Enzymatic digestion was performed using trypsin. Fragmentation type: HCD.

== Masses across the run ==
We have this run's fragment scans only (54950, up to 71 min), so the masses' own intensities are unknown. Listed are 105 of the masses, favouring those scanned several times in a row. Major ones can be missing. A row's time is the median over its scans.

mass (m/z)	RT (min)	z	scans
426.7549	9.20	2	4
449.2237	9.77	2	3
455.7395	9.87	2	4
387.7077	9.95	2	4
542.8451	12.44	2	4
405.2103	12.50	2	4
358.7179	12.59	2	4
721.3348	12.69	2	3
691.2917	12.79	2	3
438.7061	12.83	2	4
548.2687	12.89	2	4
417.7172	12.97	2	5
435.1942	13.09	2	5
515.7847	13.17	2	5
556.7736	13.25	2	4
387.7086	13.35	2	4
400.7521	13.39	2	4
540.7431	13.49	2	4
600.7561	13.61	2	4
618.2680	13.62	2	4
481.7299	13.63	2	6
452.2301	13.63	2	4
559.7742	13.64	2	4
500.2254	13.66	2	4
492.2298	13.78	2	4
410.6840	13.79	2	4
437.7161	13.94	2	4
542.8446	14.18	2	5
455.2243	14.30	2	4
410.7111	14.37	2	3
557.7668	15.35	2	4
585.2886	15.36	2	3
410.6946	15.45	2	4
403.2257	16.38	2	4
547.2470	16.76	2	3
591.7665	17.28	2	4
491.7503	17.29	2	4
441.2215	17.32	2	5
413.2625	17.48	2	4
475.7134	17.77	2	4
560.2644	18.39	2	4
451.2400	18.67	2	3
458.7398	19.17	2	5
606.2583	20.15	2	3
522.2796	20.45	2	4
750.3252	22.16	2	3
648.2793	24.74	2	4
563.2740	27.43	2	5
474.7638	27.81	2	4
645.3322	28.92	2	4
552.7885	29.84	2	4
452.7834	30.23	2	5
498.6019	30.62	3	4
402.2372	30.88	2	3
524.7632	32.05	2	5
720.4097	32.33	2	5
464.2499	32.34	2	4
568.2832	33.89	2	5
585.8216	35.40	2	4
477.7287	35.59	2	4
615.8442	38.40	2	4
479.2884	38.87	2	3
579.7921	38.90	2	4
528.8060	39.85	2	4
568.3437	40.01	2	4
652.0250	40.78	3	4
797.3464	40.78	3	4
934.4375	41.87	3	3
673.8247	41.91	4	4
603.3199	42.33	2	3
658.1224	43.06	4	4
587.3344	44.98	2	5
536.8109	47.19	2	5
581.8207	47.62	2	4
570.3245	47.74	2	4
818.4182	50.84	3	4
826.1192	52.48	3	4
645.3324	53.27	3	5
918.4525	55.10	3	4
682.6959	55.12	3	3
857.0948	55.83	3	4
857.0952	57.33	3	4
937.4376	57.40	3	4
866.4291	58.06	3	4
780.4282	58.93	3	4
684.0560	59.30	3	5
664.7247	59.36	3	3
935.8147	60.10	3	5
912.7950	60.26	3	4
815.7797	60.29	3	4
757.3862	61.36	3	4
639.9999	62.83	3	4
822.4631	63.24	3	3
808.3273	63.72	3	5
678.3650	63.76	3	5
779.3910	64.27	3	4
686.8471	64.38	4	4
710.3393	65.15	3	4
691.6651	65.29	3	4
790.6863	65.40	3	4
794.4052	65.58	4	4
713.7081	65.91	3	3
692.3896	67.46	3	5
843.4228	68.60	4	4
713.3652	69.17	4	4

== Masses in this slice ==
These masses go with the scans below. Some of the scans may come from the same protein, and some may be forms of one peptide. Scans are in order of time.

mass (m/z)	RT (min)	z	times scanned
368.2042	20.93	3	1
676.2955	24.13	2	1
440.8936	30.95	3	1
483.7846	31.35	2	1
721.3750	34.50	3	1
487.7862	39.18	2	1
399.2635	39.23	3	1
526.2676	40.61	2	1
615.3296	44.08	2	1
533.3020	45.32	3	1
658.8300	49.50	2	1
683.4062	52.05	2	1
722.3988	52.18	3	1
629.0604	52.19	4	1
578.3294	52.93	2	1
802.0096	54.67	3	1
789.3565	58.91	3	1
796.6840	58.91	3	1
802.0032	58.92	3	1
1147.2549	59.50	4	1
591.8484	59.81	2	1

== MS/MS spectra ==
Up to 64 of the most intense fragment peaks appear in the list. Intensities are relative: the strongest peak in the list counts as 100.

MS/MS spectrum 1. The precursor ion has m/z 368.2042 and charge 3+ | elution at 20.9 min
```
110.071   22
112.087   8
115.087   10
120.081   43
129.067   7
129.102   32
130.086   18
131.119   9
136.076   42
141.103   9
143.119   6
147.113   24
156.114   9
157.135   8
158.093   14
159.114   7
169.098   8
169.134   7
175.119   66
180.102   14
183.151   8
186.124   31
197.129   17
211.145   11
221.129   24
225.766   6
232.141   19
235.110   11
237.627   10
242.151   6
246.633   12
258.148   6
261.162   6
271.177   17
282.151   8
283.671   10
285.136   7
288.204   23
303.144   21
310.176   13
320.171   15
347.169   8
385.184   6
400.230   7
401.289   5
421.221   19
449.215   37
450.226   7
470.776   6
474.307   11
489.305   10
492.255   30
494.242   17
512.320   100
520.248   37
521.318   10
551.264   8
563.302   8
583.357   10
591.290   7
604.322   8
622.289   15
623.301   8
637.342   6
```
Best match: YREAAE(-18.01)IIR
Assignment confidence: 0.90
Fragment ions: 112.087 [immonium R-17] | 136.076 [immonium Y] | 158.093 [y1-17] | 175.119 [y1] | 271.177 [y2-17] | 283.671 [y5-17^2] | 288.204 [y2] | 303.144 [b2-17] | 320.171 [b2] | 401.289 [y3] | 421.221 [a3] | 449.215 [b3] | 492.255 [a4] | 512.320 [y4] | 520.248 [b4] | 583.357 [y5] | 591.290 [b5]

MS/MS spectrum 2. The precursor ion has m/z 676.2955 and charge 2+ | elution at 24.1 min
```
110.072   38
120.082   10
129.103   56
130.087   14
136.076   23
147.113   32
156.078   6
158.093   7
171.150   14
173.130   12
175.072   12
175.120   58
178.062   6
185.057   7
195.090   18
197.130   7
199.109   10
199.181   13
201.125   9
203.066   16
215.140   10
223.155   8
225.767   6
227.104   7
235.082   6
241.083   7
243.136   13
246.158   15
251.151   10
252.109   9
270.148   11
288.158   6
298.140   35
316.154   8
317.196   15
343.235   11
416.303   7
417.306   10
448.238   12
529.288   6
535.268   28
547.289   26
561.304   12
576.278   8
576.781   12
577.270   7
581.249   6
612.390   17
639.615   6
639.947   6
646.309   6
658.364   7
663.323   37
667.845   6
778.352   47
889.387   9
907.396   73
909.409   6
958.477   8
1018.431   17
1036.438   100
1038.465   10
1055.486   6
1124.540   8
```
Best match: DSIEEDQSMAAR
Assignment confidence: 0.99
Fragment ions: 158.093 [y1-17] | 173.130 [int. SI-28] | 175.072 [a2] | 175.120 [y1] | 185.057 [b2-18] | 201.125 [int. SI] | 203.066 [b2] | 215.140 [int. IE-28] | 243.136 [int. IE] | 246.158 [y2] | 288.158 [a3] | 298.140 [b3-18] | 316.154 [b3] | 317.196 [y3] | 448.238 [y4] | 535.268 [y5] | 646.309 [y6-17] | 663.323 [y6] | 778.352 [y7] | 889.387 [y8-18] | 907.396 [y8] | 1018.431 [y9-18] | 1036.438 [y9]

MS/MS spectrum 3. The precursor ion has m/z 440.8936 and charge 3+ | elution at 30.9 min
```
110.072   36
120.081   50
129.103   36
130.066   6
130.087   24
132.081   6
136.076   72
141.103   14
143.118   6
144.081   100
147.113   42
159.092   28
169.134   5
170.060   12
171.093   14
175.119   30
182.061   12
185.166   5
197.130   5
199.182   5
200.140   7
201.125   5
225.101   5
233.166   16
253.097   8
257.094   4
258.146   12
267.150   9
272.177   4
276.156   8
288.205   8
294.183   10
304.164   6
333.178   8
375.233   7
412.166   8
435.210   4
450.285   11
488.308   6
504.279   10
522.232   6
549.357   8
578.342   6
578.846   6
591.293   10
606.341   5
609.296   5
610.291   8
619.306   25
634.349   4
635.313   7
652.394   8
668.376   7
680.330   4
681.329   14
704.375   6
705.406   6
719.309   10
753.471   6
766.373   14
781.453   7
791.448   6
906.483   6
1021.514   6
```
Best match: IWDDNQVFKR
Assignment confidence: 0.99
Fragment ions: 120.081 [immonium F] | 159.092 [immonium W] | 175.119 [y1] | 272.177 [a2] | 450.285 [y3] | 549.357 [y4] | 791.448 [y6] | 906.483 [y7] | 1021.514 [y8]

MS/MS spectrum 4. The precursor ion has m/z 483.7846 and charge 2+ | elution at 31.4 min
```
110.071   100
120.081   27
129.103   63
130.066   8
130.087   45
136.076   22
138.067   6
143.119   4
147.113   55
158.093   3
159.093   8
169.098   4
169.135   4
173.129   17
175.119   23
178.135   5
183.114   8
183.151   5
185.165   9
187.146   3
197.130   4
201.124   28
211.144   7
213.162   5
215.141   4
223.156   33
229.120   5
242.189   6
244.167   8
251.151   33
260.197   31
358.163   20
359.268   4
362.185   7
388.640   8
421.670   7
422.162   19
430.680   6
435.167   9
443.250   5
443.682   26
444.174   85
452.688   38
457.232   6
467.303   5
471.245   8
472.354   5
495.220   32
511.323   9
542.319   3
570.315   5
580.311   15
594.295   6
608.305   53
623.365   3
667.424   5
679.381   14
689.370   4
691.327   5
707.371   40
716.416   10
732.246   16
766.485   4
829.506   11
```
Best match: HLEDLVLK
Assignment confidence: 0.99
Fragment ions: 110.071 [immonium H] | 129.103 [y1-18] | 130.087 [y1-17] | 147.113 [y1] | 185.165 [int. LV-28] | 201.124 [int. DL-28] | 213.162 [int. LV] | 223.156 [a2] | 229.120 [int. DL] | 242.189 [y2-18] | 251.151 [b2] | 260.197 [y2] | 358.163 [int. LED] | 359.268 [y3] | 362.185 [b3-18] | 457.232 [int. EDLV] | 471.245 [int. LEDL] | 472.354 [y4] | 495.220 [b4] | 580.311 [a5] | 608.305 [b5] | 679.381 [a6] | 689.370 [b6-18] | 707.371 [b6] | 716.416 [y6] | 829.506 [y7]

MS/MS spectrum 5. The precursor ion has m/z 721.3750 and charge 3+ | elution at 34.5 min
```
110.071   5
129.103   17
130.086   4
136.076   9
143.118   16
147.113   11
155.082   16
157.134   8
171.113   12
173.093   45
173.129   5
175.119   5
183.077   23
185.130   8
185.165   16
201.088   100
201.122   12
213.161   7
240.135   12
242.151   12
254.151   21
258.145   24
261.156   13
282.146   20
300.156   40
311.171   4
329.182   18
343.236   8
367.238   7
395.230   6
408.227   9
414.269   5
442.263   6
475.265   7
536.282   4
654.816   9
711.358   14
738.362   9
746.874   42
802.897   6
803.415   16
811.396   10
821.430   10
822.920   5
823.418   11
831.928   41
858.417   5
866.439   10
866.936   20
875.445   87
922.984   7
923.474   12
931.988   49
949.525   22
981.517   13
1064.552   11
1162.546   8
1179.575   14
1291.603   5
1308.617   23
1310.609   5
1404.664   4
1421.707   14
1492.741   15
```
Best match: EAVLSGIALEDDKREQFNK
Assignment confidence: 0.99
Fragment ions: 129.103 [y1-18] | 130.086 [y1-17] | 143.118 [int. AV-28] | 147.113 [y1] | 157.134 [int. IA-28] | 171.113 [int. AV] | 173.093 [a2] | 173.129 [int. LS-28] | 183.077 [b2-18] | 185.130 [int. IA] | 185.165 [int. VL-28] | 201.088 [b2] | 201.122 [int. LS] | 213.161 [int. VL] | 240.135 [int. LSG-18] | 242.151 [int. GIA] | 258.145 [int. LSG] | 261.156 [y2] | 282.146 [b3-18] | 300.156 [b3] | 329.182 [int. SGIA] | 395.230 [b4-18] | 408.227 [y3] | 475.265 [y7^2] | 536.282 [y4] | 654.816 [y10^2] | 711.358 [y11^2] | 738.362 [y12-17^2] | 746.874 [y12^2] | 803.415 [y13^2] | 821.430 [y6] | 822.920 [y14-18^2] | 823.418 [y14-17^2] | 831.928 [y14^2] | 866.439 [y15-18^2] | 866.936 [y15-17^2] | 875.445 [y15^2] | 922.984 [y16-18^2] | 923.474 [y16-17^2] | 931.988 [y16^2] | 949.525 [y7] | 981.517 [y17^2] | 1064.552 [y8] | 1162.546 [y9-17] | 1179.575 [y9] | 1291.603 [y10-17] | 1308.617 [y10] | 1421.707 [y11] | 1492.741 [y12]

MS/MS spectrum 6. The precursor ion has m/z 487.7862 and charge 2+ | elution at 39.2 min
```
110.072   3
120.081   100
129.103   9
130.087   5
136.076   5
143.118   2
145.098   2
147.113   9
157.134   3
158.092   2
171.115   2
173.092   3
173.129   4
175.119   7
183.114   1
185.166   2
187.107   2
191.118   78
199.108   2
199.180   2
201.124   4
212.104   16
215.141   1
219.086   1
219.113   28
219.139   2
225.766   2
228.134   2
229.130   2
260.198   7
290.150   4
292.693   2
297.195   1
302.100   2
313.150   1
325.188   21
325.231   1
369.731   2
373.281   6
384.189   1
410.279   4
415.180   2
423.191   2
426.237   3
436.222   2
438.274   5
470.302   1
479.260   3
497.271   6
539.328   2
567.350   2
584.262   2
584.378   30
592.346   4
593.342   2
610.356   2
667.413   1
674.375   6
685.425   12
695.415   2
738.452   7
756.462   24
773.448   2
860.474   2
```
Best match: AFATPNLLK
Assignment confidence: 0.99
Fragment ions: 120.081 [immonium F] | 129.103 [y1-18] | 130.087 [y1-17] | 145.098 [int. AT-28] | 147.113 [y1] | 171.115 [int. TP-28] | 173.092 [int. AT] | 191.118 [a2] | 199.108 [int. TP] | 212.104 [int. PN] | 219.113 [b2] | 228.134 [int. NL] | 260.198 [y2] | 290.150 [b3] | 292.693 [y5^2] | 313.150 [int. TPN] | 325.188 [int. PNL] | 369.731 [y7-18^2] | 373.281 [y3] | 384.189 [int. ATPN] | 426.237 [int. TPNL] | 438.274 [int. PNLL] | 470.302 [y4-17] | 567.350 [y5-17] | 584.378 [y5] | 667.413 [y6-18] | 685.425 [y6] | 738.452 [y7-18] | 756.462 [y7]

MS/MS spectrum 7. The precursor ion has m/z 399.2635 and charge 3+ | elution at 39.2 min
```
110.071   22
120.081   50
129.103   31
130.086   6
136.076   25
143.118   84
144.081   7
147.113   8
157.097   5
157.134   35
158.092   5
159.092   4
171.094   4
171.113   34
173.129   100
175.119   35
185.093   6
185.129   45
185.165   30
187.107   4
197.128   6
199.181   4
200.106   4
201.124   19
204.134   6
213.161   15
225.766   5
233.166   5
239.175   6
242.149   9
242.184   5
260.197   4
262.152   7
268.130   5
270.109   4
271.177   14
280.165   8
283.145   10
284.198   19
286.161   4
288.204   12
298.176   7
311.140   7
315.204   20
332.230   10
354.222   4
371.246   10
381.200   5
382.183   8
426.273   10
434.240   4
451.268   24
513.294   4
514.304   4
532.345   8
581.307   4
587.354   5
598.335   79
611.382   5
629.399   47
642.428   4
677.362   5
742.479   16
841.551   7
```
Best match: AVALVLPSLKGK
Assignment confidence: 0.99
Fragment ions: 129.103 [y1-18] | 130.086 [y1-17] | 143.118 [a2] | 147.113 [y1] | 171.113 [b2] | 187.107 [y2-17] | 204.134 [y2] | 242.149 [b3] | 280.165 [int. LPS-18] | 284.198 [int. VAL] | 298.176 [int. LPS] | 315.204 [y6^2] | 332.230 [y3] | 426.273 [int. PSLK] | 532.345 [y5] | 611.382 [y6-18] | 629.399 [y6] | 742.479 [y7] | 841.551 [y8]

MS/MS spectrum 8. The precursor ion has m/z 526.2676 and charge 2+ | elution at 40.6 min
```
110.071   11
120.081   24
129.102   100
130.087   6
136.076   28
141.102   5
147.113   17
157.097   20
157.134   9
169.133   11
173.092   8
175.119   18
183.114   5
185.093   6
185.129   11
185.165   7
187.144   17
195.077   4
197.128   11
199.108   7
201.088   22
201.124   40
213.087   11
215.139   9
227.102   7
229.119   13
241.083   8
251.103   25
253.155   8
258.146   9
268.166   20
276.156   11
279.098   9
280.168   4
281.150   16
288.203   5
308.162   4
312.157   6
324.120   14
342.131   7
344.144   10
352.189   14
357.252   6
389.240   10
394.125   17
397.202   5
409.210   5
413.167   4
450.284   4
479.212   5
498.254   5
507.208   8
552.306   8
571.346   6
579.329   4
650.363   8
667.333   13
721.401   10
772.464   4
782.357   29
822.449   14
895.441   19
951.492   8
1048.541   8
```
Best match: GVIDDYLEK
Assignment confidence: 0.99
Fragment ions: 129.102 [a2] | 130.087 [y1-17] | 136.076 [immonium Y] | 147.113 [y1] | 157.097 [b2] | 258.146 [y2-18] | 276.156 [y2] | 344.144 [int. IDD] | 389.240 [y3] | 394.125 [int. DDY] | 507.208 [int. IDDY] | 552.306 [y4] | 667.333 [y5] | 782.357 [y6] | 895.441 [y7]

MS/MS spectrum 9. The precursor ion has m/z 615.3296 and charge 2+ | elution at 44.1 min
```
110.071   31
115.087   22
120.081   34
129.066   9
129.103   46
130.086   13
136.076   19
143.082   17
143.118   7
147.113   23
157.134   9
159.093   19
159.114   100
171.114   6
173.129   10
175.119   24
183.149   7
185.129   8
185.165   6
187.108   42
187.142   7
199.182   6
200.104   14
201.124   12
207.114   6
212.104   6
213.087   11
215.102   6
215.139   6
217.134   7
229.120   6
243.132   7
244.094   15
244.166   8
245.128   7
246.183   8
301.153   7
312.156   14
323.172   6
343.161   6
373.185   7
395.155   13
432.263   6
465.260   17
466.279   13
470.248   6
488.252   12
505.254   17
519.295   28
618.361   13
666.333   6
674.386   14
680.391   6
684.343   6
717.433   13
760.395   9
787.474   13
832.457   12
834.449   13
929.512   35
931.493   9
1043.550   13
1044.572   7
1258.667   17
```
Best match: SVNPDVVSWVK
Assignment confidence: 0.99
Fragment ions: 129.103 [y1-18] | 130.086 [y1-17] | 147.113 [y1] | 159.093 [immonium W] | 159.114 [a2] | 187.108 [b2] | 246.183 [y2] | 301.153 [b3] | 312.156 [int. PDV] | 373.185 [int. VSW] | 432.263 [y3] | 465.260 [y8^2] | 519.295 [y4] | 618.361 [y5] | 684.343 [int. PDVVSW] | 717.433 [y6] | 832.457 [y7] | 929.512 [y8] | 1043.550 [y9]

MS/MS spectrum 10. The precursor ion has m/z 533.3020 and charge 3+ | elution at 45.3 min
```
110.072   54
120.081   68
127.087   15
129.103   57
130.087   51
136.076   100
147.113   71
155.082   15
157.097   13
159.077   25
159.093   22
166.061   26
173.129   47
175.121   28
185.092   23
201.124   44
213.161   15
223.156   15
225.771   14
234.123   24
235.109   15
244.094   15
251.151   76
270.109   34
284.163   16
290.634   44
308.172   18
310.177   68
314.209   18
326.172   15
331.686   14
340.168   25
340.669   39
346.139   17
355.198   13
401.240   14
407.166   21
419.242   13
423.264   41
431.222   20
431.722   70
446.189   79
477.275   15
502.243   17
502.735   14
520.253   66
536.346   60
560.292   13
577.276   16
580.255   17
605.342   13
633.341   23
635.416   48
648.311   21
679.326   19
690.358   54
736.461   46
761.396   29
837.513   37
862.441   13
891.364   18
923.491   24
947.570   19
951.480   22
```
Best match: LHGPDIGATTVLLYK
Assignment confidence: 0.99
Fragment ions: 110.072 [immonium H] | 127.087 [int. GP-28] | 129.103 [y1-18] | 130.087 [y1-17] | 136.076 [immonium Y] | 147.113 [y1] | 155.082 [int. GP] | 173.129 [int. TV-28] | 201.124 [int. TV] | 213.161 [int. VL] | 223.156 [a2] | 251.151 [b2] | 270.109 [int. GPD] | 308.172 [b3] | 310.177 [y2] | 314.209 [int. TVL] | 326.172 [int. PDI] | 407.166 [int. HGPD] | 423.264 [y3] | 431.722 [b9^2] | 502.243 [b5-18] | 520.253 [b5] | 536.346 [y4] | 605.342 [a6] | 633.341 [b6] | 635.416 [y5] | 690.358 [b7] | 736.461 [y6] | 761.396 [b8] | 837.513 [y7] | 862.441 [b9]

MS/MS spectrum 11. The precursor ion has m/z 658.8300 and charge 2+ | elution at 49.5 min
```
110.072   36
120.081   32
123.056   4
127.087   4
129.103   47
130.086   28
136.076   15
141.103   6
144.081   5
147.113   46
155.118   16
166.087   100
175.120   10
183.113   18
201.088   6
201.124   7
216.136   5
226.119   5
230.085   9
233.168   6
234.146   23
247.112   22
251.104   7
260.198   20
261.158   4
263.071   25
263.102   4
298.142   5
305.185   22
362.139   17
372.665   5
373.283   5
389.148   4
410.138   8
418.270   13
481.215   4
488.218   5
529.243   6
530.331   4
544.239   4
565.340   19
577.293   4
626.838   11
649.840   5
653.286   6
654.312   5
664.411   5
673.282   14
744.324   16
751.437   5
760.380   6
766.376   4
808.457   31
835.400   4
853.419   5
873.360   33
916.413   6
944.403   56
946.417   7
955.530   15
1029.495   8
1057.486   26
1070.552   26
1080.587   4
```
Best match: VM(+15.99)DFGSVFLASK
Assignment confidence: 0.99
Fragment ions: 120.081 [immonium F] | 129.103 [y1-18] | 130.086 [y1-17] | 147.113 [y1] | 183.113 [b2-64] | 216.136 [y2-18] | 234.146 [y2] | 247.112 [b2] | 298.142 [b3-64] | 305.185 [y3] | 362.139 [b3] | 410.138 [int. M(+15.99)DF] | 418.270 [y4] | 565.340 [y5] | 626.838 [precursor-64^2] | 664.411 [y6] | 751.437 [y7] | 808.457 [y8] | 835.400 [b8-64] | 955.530 [y9] | 1070.552 [y10]

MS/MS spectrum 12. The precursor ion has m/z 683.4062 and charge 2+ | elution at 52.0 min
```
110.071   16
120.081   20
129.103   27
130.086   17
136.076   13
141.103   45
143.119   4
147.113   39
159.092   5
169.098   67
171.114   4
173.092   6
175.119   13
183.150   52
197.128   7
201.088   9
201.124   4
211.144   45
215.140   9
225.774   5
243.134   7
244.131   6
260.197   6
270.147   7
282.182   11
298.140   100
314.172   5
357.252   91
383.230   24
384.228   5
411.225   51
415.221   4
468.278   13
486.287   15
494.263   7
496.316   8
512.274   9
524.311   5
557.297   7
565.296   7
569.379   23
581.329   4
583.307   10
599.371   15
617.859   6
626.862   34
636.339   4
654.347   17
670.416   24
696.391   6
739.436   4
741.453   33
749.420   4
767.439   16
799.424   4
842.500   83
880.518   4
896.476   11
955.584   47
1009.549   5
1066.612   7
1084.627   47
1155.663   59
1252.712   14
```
Best match: IPAEITAALEPIK
Assignment confidence: 0.99
Fragment ions: 129.103 [y1-18] | 130.086 [y1-17] | 141.103 [int. PA-28] | 147.113 [y1] | 169.098 [int. PA] | 173.092 [int. TA] | 183.150 [a2] | 197.128 [int. IT-18] | 201.088 [int. AE] | 211.144 [b2] | 215.140 [int. IT] | 243.134 [int. EI] | 244.131 [int. TAA] | 260.197 [y2] | 282.182 [b3] | 298.140 [int. PAE] | 314.172 [int. AEI] | 357.252 [y3] | 383.230 [a4] | 411.225 [b4] | 415.221 [int. AEIT] | 468.278 [y4-18] | 496.316 [a5] | 512.274 [int. PAEIT] | 524.311 [b5] | 583.307 [int. PAEITA] | 617.859 [y12-18^2] | 626.862 [y12^2] | 670.416 [y6] | 696.391 [b7] | 739.436 [a8] | 741.453 [y7] | 749.420 [b8-18] | 767.439 [b8] | 842.500 [y8] | 880.518 [b9] | 955.584 [y9] | 1066.612 [y10-18] | 1084.627 [y10] | 1155.663 [y11] | 1252.712 [y12]

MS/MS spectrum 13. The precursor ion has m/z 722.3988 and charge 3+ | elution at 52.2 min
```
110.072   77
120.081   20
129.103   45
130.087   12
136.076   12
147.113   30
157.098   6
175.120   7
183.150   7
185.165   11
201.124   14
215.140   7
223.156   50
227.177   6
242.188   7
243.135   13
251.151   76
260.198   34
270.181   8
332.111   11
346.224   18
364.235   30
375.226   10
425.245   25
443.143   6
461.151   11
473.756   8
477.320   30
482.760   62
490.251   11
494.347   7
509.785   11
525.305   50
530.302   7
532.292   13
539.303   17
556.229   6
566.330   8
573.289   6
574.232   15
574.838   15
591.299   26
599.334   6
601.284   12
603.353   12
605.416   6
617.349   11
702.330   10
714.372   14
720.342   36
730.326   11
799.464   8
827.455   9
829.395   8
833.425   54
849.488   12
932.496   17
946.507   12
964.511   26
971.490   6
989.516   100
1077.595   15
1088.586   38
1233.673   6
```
Best match: HLILKEDDIVGVLETDDIK
Assignment confidence: 0.90
Fragment ions: 110.072 [immonium H] | 129.103 [y1-18] | 130.087 [y1-17] | 147.113 [y1] | 157.098 [int. VG] | 215.140 [int. LE-28] | 223.156 [a2] | 227.177 [int. LI] | 242.188 [y2-18] | 243.135 [int. LE] | 251.151 [b2] | 260.198 [y2] | 270.181 [int. IVG] | 332.111 [int. TDD] | 346.224 [b3-18] | 364.235 [b3] | 375.226 [y3] | 425.245 [b7^2] | 461.151 [int. ETDD] | 473.756 [b8-18^2] | 477.320 [b4] | 482.760 [b8^2] | 490.251 [y4] | 530.302 [b9-18^2] | 539.303 [b9^2] | 573.289 [y5-18] | 591.299 [y5] | 605.416 [b5] | 617.349 [b11^2] | 702.330 [y6-18] | 720.342 [y6] | 833.425 [y7] | 849.488 [b7] | 932.496 [y8] | 946.507 [b8-18] | 964.511 [b8] | 989.516 [y9] | 1077.595 [b9] | 1088.586 [y10]

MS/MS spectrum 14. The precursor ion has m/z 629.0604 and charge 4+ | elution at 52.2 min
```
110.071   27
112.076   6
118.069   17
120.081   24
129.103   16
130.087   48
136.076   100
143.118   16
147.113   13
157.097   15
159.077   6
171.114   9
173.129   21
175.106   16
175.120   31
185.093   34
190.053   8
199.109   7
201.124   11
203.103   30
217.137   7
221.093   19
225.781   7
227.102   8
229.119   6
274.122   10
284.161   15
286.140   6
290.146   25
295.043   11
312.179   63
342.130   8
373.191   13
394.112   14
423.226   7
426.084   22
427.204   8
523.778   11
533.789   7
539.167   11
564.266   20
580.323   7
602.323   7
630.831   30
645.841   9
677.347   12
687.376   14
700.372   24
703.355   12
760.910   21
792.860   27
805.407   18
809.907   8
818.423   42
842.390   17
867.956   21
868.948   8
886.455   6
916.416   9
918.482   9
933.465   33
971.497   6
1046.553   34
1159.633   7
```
Best match: YGLDDNTVDFIGHALALHRDDR
Assignment confidence: 0.99
Fragment ions: 110.071 [immonium H] | 120.081 [immonium F] | 136.076 [immonium Y] | 175.120 [y1] | 221.093 [b2] | 286.140 [int. GLD] | 290.146 [y2] | 533.789 [y9^2] | 602.323 [y10^2] | 630.831 [y11^2] | 687.376 [y12^2] | 760.910 [y13^2] | 809.907 [y14-17^2] | 818.423 [y14^2] | 867.956 [y15^2] | 918.482 [y16^2]

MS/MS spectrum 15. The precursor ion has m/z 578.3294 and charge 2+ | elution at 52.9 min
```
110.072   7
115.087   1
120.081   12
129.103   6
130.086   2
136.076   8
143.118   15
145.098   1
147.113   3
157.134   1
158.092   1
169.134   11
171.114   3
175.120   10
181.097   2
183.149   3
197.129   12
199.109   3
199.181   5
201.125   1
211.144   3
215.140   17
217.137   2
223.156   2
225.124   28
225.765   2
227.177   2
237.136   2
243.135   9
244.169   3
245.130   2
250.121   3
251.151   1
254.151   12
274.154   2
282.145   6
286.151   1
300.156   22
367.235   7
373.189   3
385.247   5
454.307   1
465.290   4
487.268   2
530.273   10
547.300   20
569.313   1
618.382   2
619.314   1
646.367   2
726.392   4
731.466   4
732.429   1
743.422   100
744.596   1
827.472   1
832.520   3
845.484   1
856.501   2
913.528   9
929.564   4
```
Best match: ELGIPVPFQR
Assignment confidence: 0.99
Fragment ions: 120.081 [immonium F] | 143.118 [int. LG-28] | 158.092 [y1-17] | 169.134 [int. PV-28] | 171.114 [int. LG] | 175.120 [y1] | 183.149 [int. IP-28] | 197.129 [int. PV] | 211.144 [int. IP] | 215.140 [a2] | 225.124 [b2-18] | 243.135 [b2] | 245.130 [int. PF] | 282.145 [b3-18] | 286.151 [y2-17] | 300.156 [b3] | 367.235 [int. GIPV] | 373.189 [int. PFQ] | 530.273 [y4-17] | 547.300 [y4] | 569.313 [int. PVPFQ] | 646.367 [y5] | 726.392 [y6-17] | 743.422 [y6] | 856.501 [y7] | 913.528 [y8]

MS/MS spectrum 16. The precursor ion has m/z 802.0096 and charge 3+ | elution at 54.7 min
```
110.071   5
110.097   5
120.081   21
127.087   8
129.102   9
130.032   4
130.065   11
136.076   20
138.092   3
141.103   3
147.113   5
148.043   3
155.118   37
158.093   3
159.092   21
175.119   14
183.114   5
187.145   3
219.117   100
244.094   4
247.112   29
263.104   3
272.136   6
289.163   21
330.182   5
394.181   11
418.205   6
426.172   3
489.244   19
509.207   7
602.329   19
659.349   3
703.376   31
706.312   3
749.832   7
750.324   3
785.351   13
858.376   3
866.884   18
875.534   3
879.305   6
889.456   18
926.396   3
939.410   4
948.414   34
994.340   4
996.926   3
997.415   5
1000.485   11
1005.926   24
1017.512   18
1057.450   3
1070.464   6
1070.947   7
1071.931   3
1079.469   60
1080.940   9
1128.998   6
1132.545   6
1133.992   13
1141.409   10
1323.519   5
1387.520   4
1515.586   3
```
Best match: M(+15.99)VFDYYASGAEDQWTLAENR with a sodium ion in place of a proton (+21.982 Da); the site is not settled
Assignment confidence: 0.90
Fragment ions: 120.081 [immonium F] | 136.076 [immonium Y] | 158.093 [y1-17] | 159.092 [immonium W] | 175.119 [y1] | 183.114 [b2-64] | 219.117 [a2] | 244.094 [int. DQ] | 247.112 [b2] | 263.104 [int. FD] | 272.136 [y2-17] | 289.163 [y2] | 330.182 [b3-64] | 394.181 [b3] | 418.205 [y3] | 489.244 [y4] | 509.207 [b4] | 602.329 [y5] | 703.376 [y6] | 706.312 [y12^2] | 749.832 [y13^2] | 785.351 [y14^2] | 858.376 [y15-17^2] | 866.884 [y15^2] | 889.456 [y7] | 939.410 [y16-18^2] | 948.414 [y16^2] | 996.926 [y17-18^2] | 997.415 [y17-17^2] | 1000.485 [y8-17] | 1005.926 [y17^2] | 1017.512 [y8] | 1070.464 [y18-18^2] | 1070.947 [y18-17^2] | 1079.469 [y18^2] | 1128.998 [y19^2] | 1132.545 [y9] | 1323.519 [b12-64] | 1387.520 [b12] | 1515.586 [b13]

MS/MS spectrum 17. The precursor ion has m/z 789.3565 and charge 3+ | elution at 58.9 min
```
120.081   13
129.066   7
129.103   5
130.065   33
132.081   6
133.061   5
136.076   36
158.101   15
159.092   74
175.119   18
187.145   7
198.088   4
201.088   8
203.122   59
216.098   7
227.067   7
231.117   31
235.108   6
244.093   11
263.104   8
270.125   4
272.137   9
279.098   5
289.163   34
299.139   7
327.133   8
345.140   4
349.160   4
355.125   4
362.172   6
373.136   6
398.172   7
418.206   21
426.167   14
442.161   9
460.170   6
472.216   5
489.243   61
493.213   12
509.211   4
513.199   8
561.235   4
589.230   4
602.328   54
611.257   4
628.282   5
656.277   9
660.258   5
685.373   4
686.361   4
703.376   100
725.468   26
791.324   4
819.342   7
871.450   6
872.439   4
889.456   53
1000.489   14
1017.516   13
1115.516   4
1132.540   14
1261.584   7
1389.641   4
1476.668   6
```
Against scan 16, this peptide measures about 37.96 Da lighter. The peaks in common include that scan's y2, y3, y4, y5, y6, y7, y8 and y9.
Best match: MVFDYYASGAEDQWTLAENR
Assignment confidence: 0.90
Fragment ions: 120.081 [immonium F] | 129.066 [int. GA] | 136.076 [immonium Y] | 159.092 [immonium W] | 175.119 [y1] | 198.088 [int. ASG-18] | 201.088 [int. AE] | 203.122 [a2] | 216.098 [int. ASG] | 231.117 [b2] | 235.108 [int. YA] | 244.093 [int. DQ] | 263.104 [int. FD] | 272.137 [y2-17] | 279.098 [int. DY] | 289.163 [y2] | 299.139 [int. YY-28] | 327.133 [int. YY] | 345.140 [int. SGAE] | 355.125 [int. EDQ-18] | 362.172 [int. VFD] | 373.136 [int. EDQ] | 398.172 [int. YYA] | 418.206 [y3] | 426.167 [int. FDY] | 442.161 [int. DYY] | 472.216 [y4-17] | 489.243 [y4] | 493.213 [b4] | 513.199 [int. DYYA] | 589.230 [int. FDYY] | 602.328 [y5] | 628.282 [a5] | 656.277 [b5] | 703.376 [y6] | 819.342 [b6] | 871.450 [y7-18] | 889.456 [y7] | 1000.489 [y8-17] | 1017.516 [y8] | 1115.516 [y9-17] | 1132.540 [y9] | 1261.584 [y10] | 1389.641 [y12] | 1476.668 [y13]

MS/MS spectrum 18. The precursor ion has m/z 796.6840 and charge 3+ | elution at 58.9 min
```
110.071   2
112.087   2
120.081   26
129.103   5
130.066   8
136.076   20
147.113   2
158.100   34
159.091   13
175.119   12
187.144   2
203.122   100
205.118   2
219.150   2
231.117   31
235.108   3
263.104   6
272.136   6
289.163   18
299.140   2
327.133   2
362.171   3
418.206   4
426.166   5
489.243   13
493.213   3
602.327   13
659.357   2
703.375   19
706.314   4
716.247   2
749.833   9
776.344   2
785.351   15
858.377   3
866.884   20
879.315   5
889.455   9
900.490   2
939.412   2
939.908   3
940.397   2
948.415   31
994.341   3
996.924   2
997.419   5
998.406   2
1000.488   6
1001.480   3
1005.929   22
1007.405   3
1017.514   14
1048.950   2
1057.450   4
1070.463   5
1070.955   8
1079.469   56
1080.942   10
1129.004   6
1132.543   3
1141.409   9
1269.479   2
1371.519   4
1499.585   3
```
Relative to scan 16, the neutral mass is about 15.98 Da lighter. Recurring here: that scan's y12^2, y13^2, y14^2, y15^2, y16^2, y17^2, y18^2 and y19^2. Moved by the same mass: that scan's b12 to 1371.519, b13 to 1499.585.
Best match: MVFDYYASGAEDQWTLAENR and a sodium ion in place of a proton (+21.982 Da), position not fixed by the fragments
Assignment confidence: 0.90
Fragment ions: 112.087 [immonium R-17] | 120.081 [immonium F] | 136.076 [immonium Y] | 159.091 [immonium W] | 175.119 [y1] | 203.122 [a2] | 231.117 [b2] | 235.108 [int. YA] | 263.104 [int. FD] | 272.136 [y2-17] | 289.163 [y2] | 299.140 [int. YY-28] | 327.133 [int. YY] | 362.171 [int. VFD] | 418.206 [y3] | 426.166 [int. FDY] | 489.243 [y4] | 493.213 [b4] | 602.327 [y5] | 703.375 [y6] | 706.314 [y12^2] | 749.833 [y13^2] | 776.344 [y14-18^2] | 785.351 [y14^2] | 858.377 [y15-17^2] | 866.884 [y15^2] | 889.455 [y7] | 939.412 [y16-18^2] | 939.908 [y16-17^2] | 948.415 [y16^2] | 996.924 [y17-18^2] | 997.419 [y17-17^2] | 1000.488 [y8-17] | 1005.929 [y17^2] | 1017.514 [y8] | 1070.463 [y18-18^2] | 1070.955 [y18-17^2] | 1079.469 [y18^2] | 1129.004 [y19^2] | 1132.543 [y9] | 1371.519 [b12] | 1499.585 [b13]

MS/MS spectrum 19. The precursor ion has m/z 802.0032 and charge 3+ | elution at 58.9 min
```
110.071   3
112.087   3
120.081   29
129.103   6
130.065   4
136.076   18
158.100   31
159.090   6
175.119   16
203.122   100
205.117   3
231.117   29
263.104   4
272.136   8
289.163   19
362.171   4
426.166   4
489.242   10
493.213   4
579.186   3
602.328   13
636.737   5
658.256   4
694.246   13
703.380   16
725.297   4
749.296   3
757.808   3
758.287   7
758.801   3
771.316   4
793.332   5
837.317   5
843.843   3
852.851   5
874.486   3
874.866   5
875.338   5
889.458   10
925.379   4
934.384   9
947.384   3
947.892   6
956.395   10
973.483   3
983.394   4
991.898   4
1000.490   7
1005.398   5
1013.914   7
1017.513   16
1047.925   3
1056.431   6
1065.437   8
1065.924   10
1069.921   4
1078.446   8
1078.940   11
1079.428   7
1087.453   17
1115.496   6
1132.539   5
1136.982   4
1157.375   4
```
Compared with scan 17, the neutral mass is about 37.94 Da heavier. Shared peaks include that scan's y1, y2, y4, y5, y6, y7, y8 and y9.
Best match: MVFDYYASGAEDQWTLAENR + a potassium ion in place of a proton (+37.956 Da) (site open)
Assignment confidence: 0.90
Fragment ions: 112.087 [immonium R-17] | 120.081 [immonium F] | 136.076 [immonium Y] | 159.090 [immonium W] | 175.119 [y1] | 203.122 [a2] | 231.117 [b2] | 263.104 [int. FD] | 272.136 [y2-17] | 289.163 [y2] | 362.171 [int. VFD] | 426.166 [int. FDY] | 489.242 [y4] | 493.213 [b4] | 602.328 [y5] | 703.380 [y6] | 725.297 [y18^3] | 793.332 [y14^2] | 874.866 [y15^2] | 889.458 [y7] | 947.892 [y16-17^2] | 956.395 [y16^2] | 1000.490 [y8-17] | 1005.398 [y17-17^2] | 1013.914 [y17^2] | 1017.513 [y8] | 1078.446 [y18-18^2] | 1078.940 [y18-17^2] | 1087.453 [y18^2] | 1132.539 [y9] | 1136.982 [y19^2]

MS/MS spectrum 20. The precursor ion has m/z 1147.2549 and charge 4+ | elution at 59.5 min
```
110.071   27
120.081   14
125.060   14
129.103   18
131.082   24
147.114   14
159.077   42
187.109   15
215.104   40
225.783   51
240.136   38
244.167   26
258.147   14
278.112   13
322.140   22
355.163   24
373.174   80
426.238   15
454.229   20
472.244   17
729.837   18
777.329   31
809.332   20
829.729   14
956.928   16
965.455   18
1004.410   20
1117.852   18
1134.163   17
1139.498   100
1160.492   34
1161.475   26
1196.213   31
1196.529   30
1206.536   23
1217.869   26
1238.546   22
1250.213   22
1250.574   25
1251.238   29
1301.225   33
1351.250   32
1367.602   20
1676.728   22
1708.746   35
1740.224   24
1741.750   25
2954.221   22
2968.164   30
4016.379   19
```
Best match: GTVDVTNSYAVPFEEDDRDPSIWFLDHNYHESM(+15.99)FSM(+15.99)FR
Assignment confidence: 0.35
Fragment ions: 110.071 [immonium H] | 120.081 [immonium F] | 131.082 [a2] | 159.077 [b2] | 240.136 [b3-18] | 258.147 [b3] | 322.140 [int. SYA] | 355.163 [b4-18] | 373.174 [b4] | 454.229 [b5-18] | 472.244 [b5] | 809.332 [y12^2] | 1139.498 [b21-17^2] | 1160.492 [y27^3] | 1238.546 [y19^2] | 1740.224 [y27^2]

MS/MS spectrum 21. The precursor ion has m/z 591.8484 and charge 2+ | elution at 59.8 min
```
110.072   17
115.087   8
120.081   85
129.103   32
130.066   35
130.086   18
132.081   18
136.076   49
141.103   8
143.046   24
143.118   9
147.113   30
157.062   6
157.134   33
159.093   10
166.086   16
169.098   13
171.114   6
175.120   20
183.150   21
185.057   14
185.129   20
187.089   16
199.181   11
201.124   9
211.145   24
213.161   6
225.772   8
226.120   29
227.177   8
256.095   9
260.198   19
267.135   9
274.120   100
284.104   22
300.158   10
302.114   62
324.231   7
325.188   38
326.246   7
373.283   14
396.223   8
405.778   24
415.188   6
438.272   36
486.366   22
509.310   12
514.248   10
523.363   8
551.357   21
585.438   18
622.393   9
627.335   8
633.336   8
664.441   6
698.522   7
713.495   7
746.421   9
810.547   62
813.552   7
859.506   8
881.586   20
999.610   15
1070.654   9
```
Best match: DWAPQVLILK
Assignment confidence: 0.99
Fragment ions: 129.103 [y1-18] | 130.086 [y1-17] | 147.113 [y1] | 159.093 [immonium W] | 260.198 [y2] | 274.120 [a2] | 284.104 [b2-18] | 302.114 [b2] | 325.188 [int. PQV] | 326.246 [int. VLI] | 373.283 [y3] | 396.223 [int. APQV] | 405.778 [y7^2] | 438.272 [int. PQVL] | 486.366 [y4] | 551.357 [int. PQVLI] | 585.438 [y5] | 664.441 [int. PQVLIL] | 713.495 [y6] | 810.547 [y7] | 881.586 [y8]

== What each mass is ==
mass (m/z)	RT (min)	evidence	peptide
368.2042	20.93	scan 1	YREAAE(-18.01)IIR
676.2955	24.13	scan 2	DSIEEDQSMAAR
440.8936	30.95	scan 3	IWDDNQVFKR
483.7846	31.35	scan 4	HLEDLVLK
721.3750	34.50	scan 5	EAVLSGIALEDDKREQFNK
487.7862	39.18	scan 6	AFATPNLLK
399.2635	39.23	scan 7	AVALVLPSLKGK
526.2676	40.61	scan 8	GVIDDYLEK
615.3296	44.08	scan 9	SVNPDVVSWVK
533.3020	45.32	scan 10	LHGPDIGATTVLLYK
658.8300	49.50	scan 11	VM(+15.99)DFGSVFLASK
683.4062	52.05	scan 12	IPAEITAALEPIK
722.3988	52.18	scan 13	HLILKEDDIVGVLETDDIK
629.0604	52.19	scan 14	YGLDDNTVDFIGHALALHRDDR
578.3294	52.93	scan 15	ELGIPVPFQR
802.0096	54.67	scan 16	M(+15.99)VFDYYASGAEDQWTLAENR with a sodium ion in place of a proton (+21.982 Da); the site is not settled
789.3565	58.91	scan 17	MVFDYYASGAEDQWTLAENR
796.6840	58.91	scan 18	MVFDYYASGAEDQWTLAENR + a sodium ion in place of a proton (+21.982 Da) (site open)
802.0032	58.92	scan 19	MVFDYYASGAEDQWTLAENR with a potassium ion in place of a proton (+37.956 Da) (unlocalised)
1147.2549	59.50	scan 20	GTVDVTNSYAVPFEEDDRDPSIWFLDHNYHESM(+15.99)FSM(+15.99)FR (only a guess)
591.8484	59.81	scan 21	DWAPQVLILK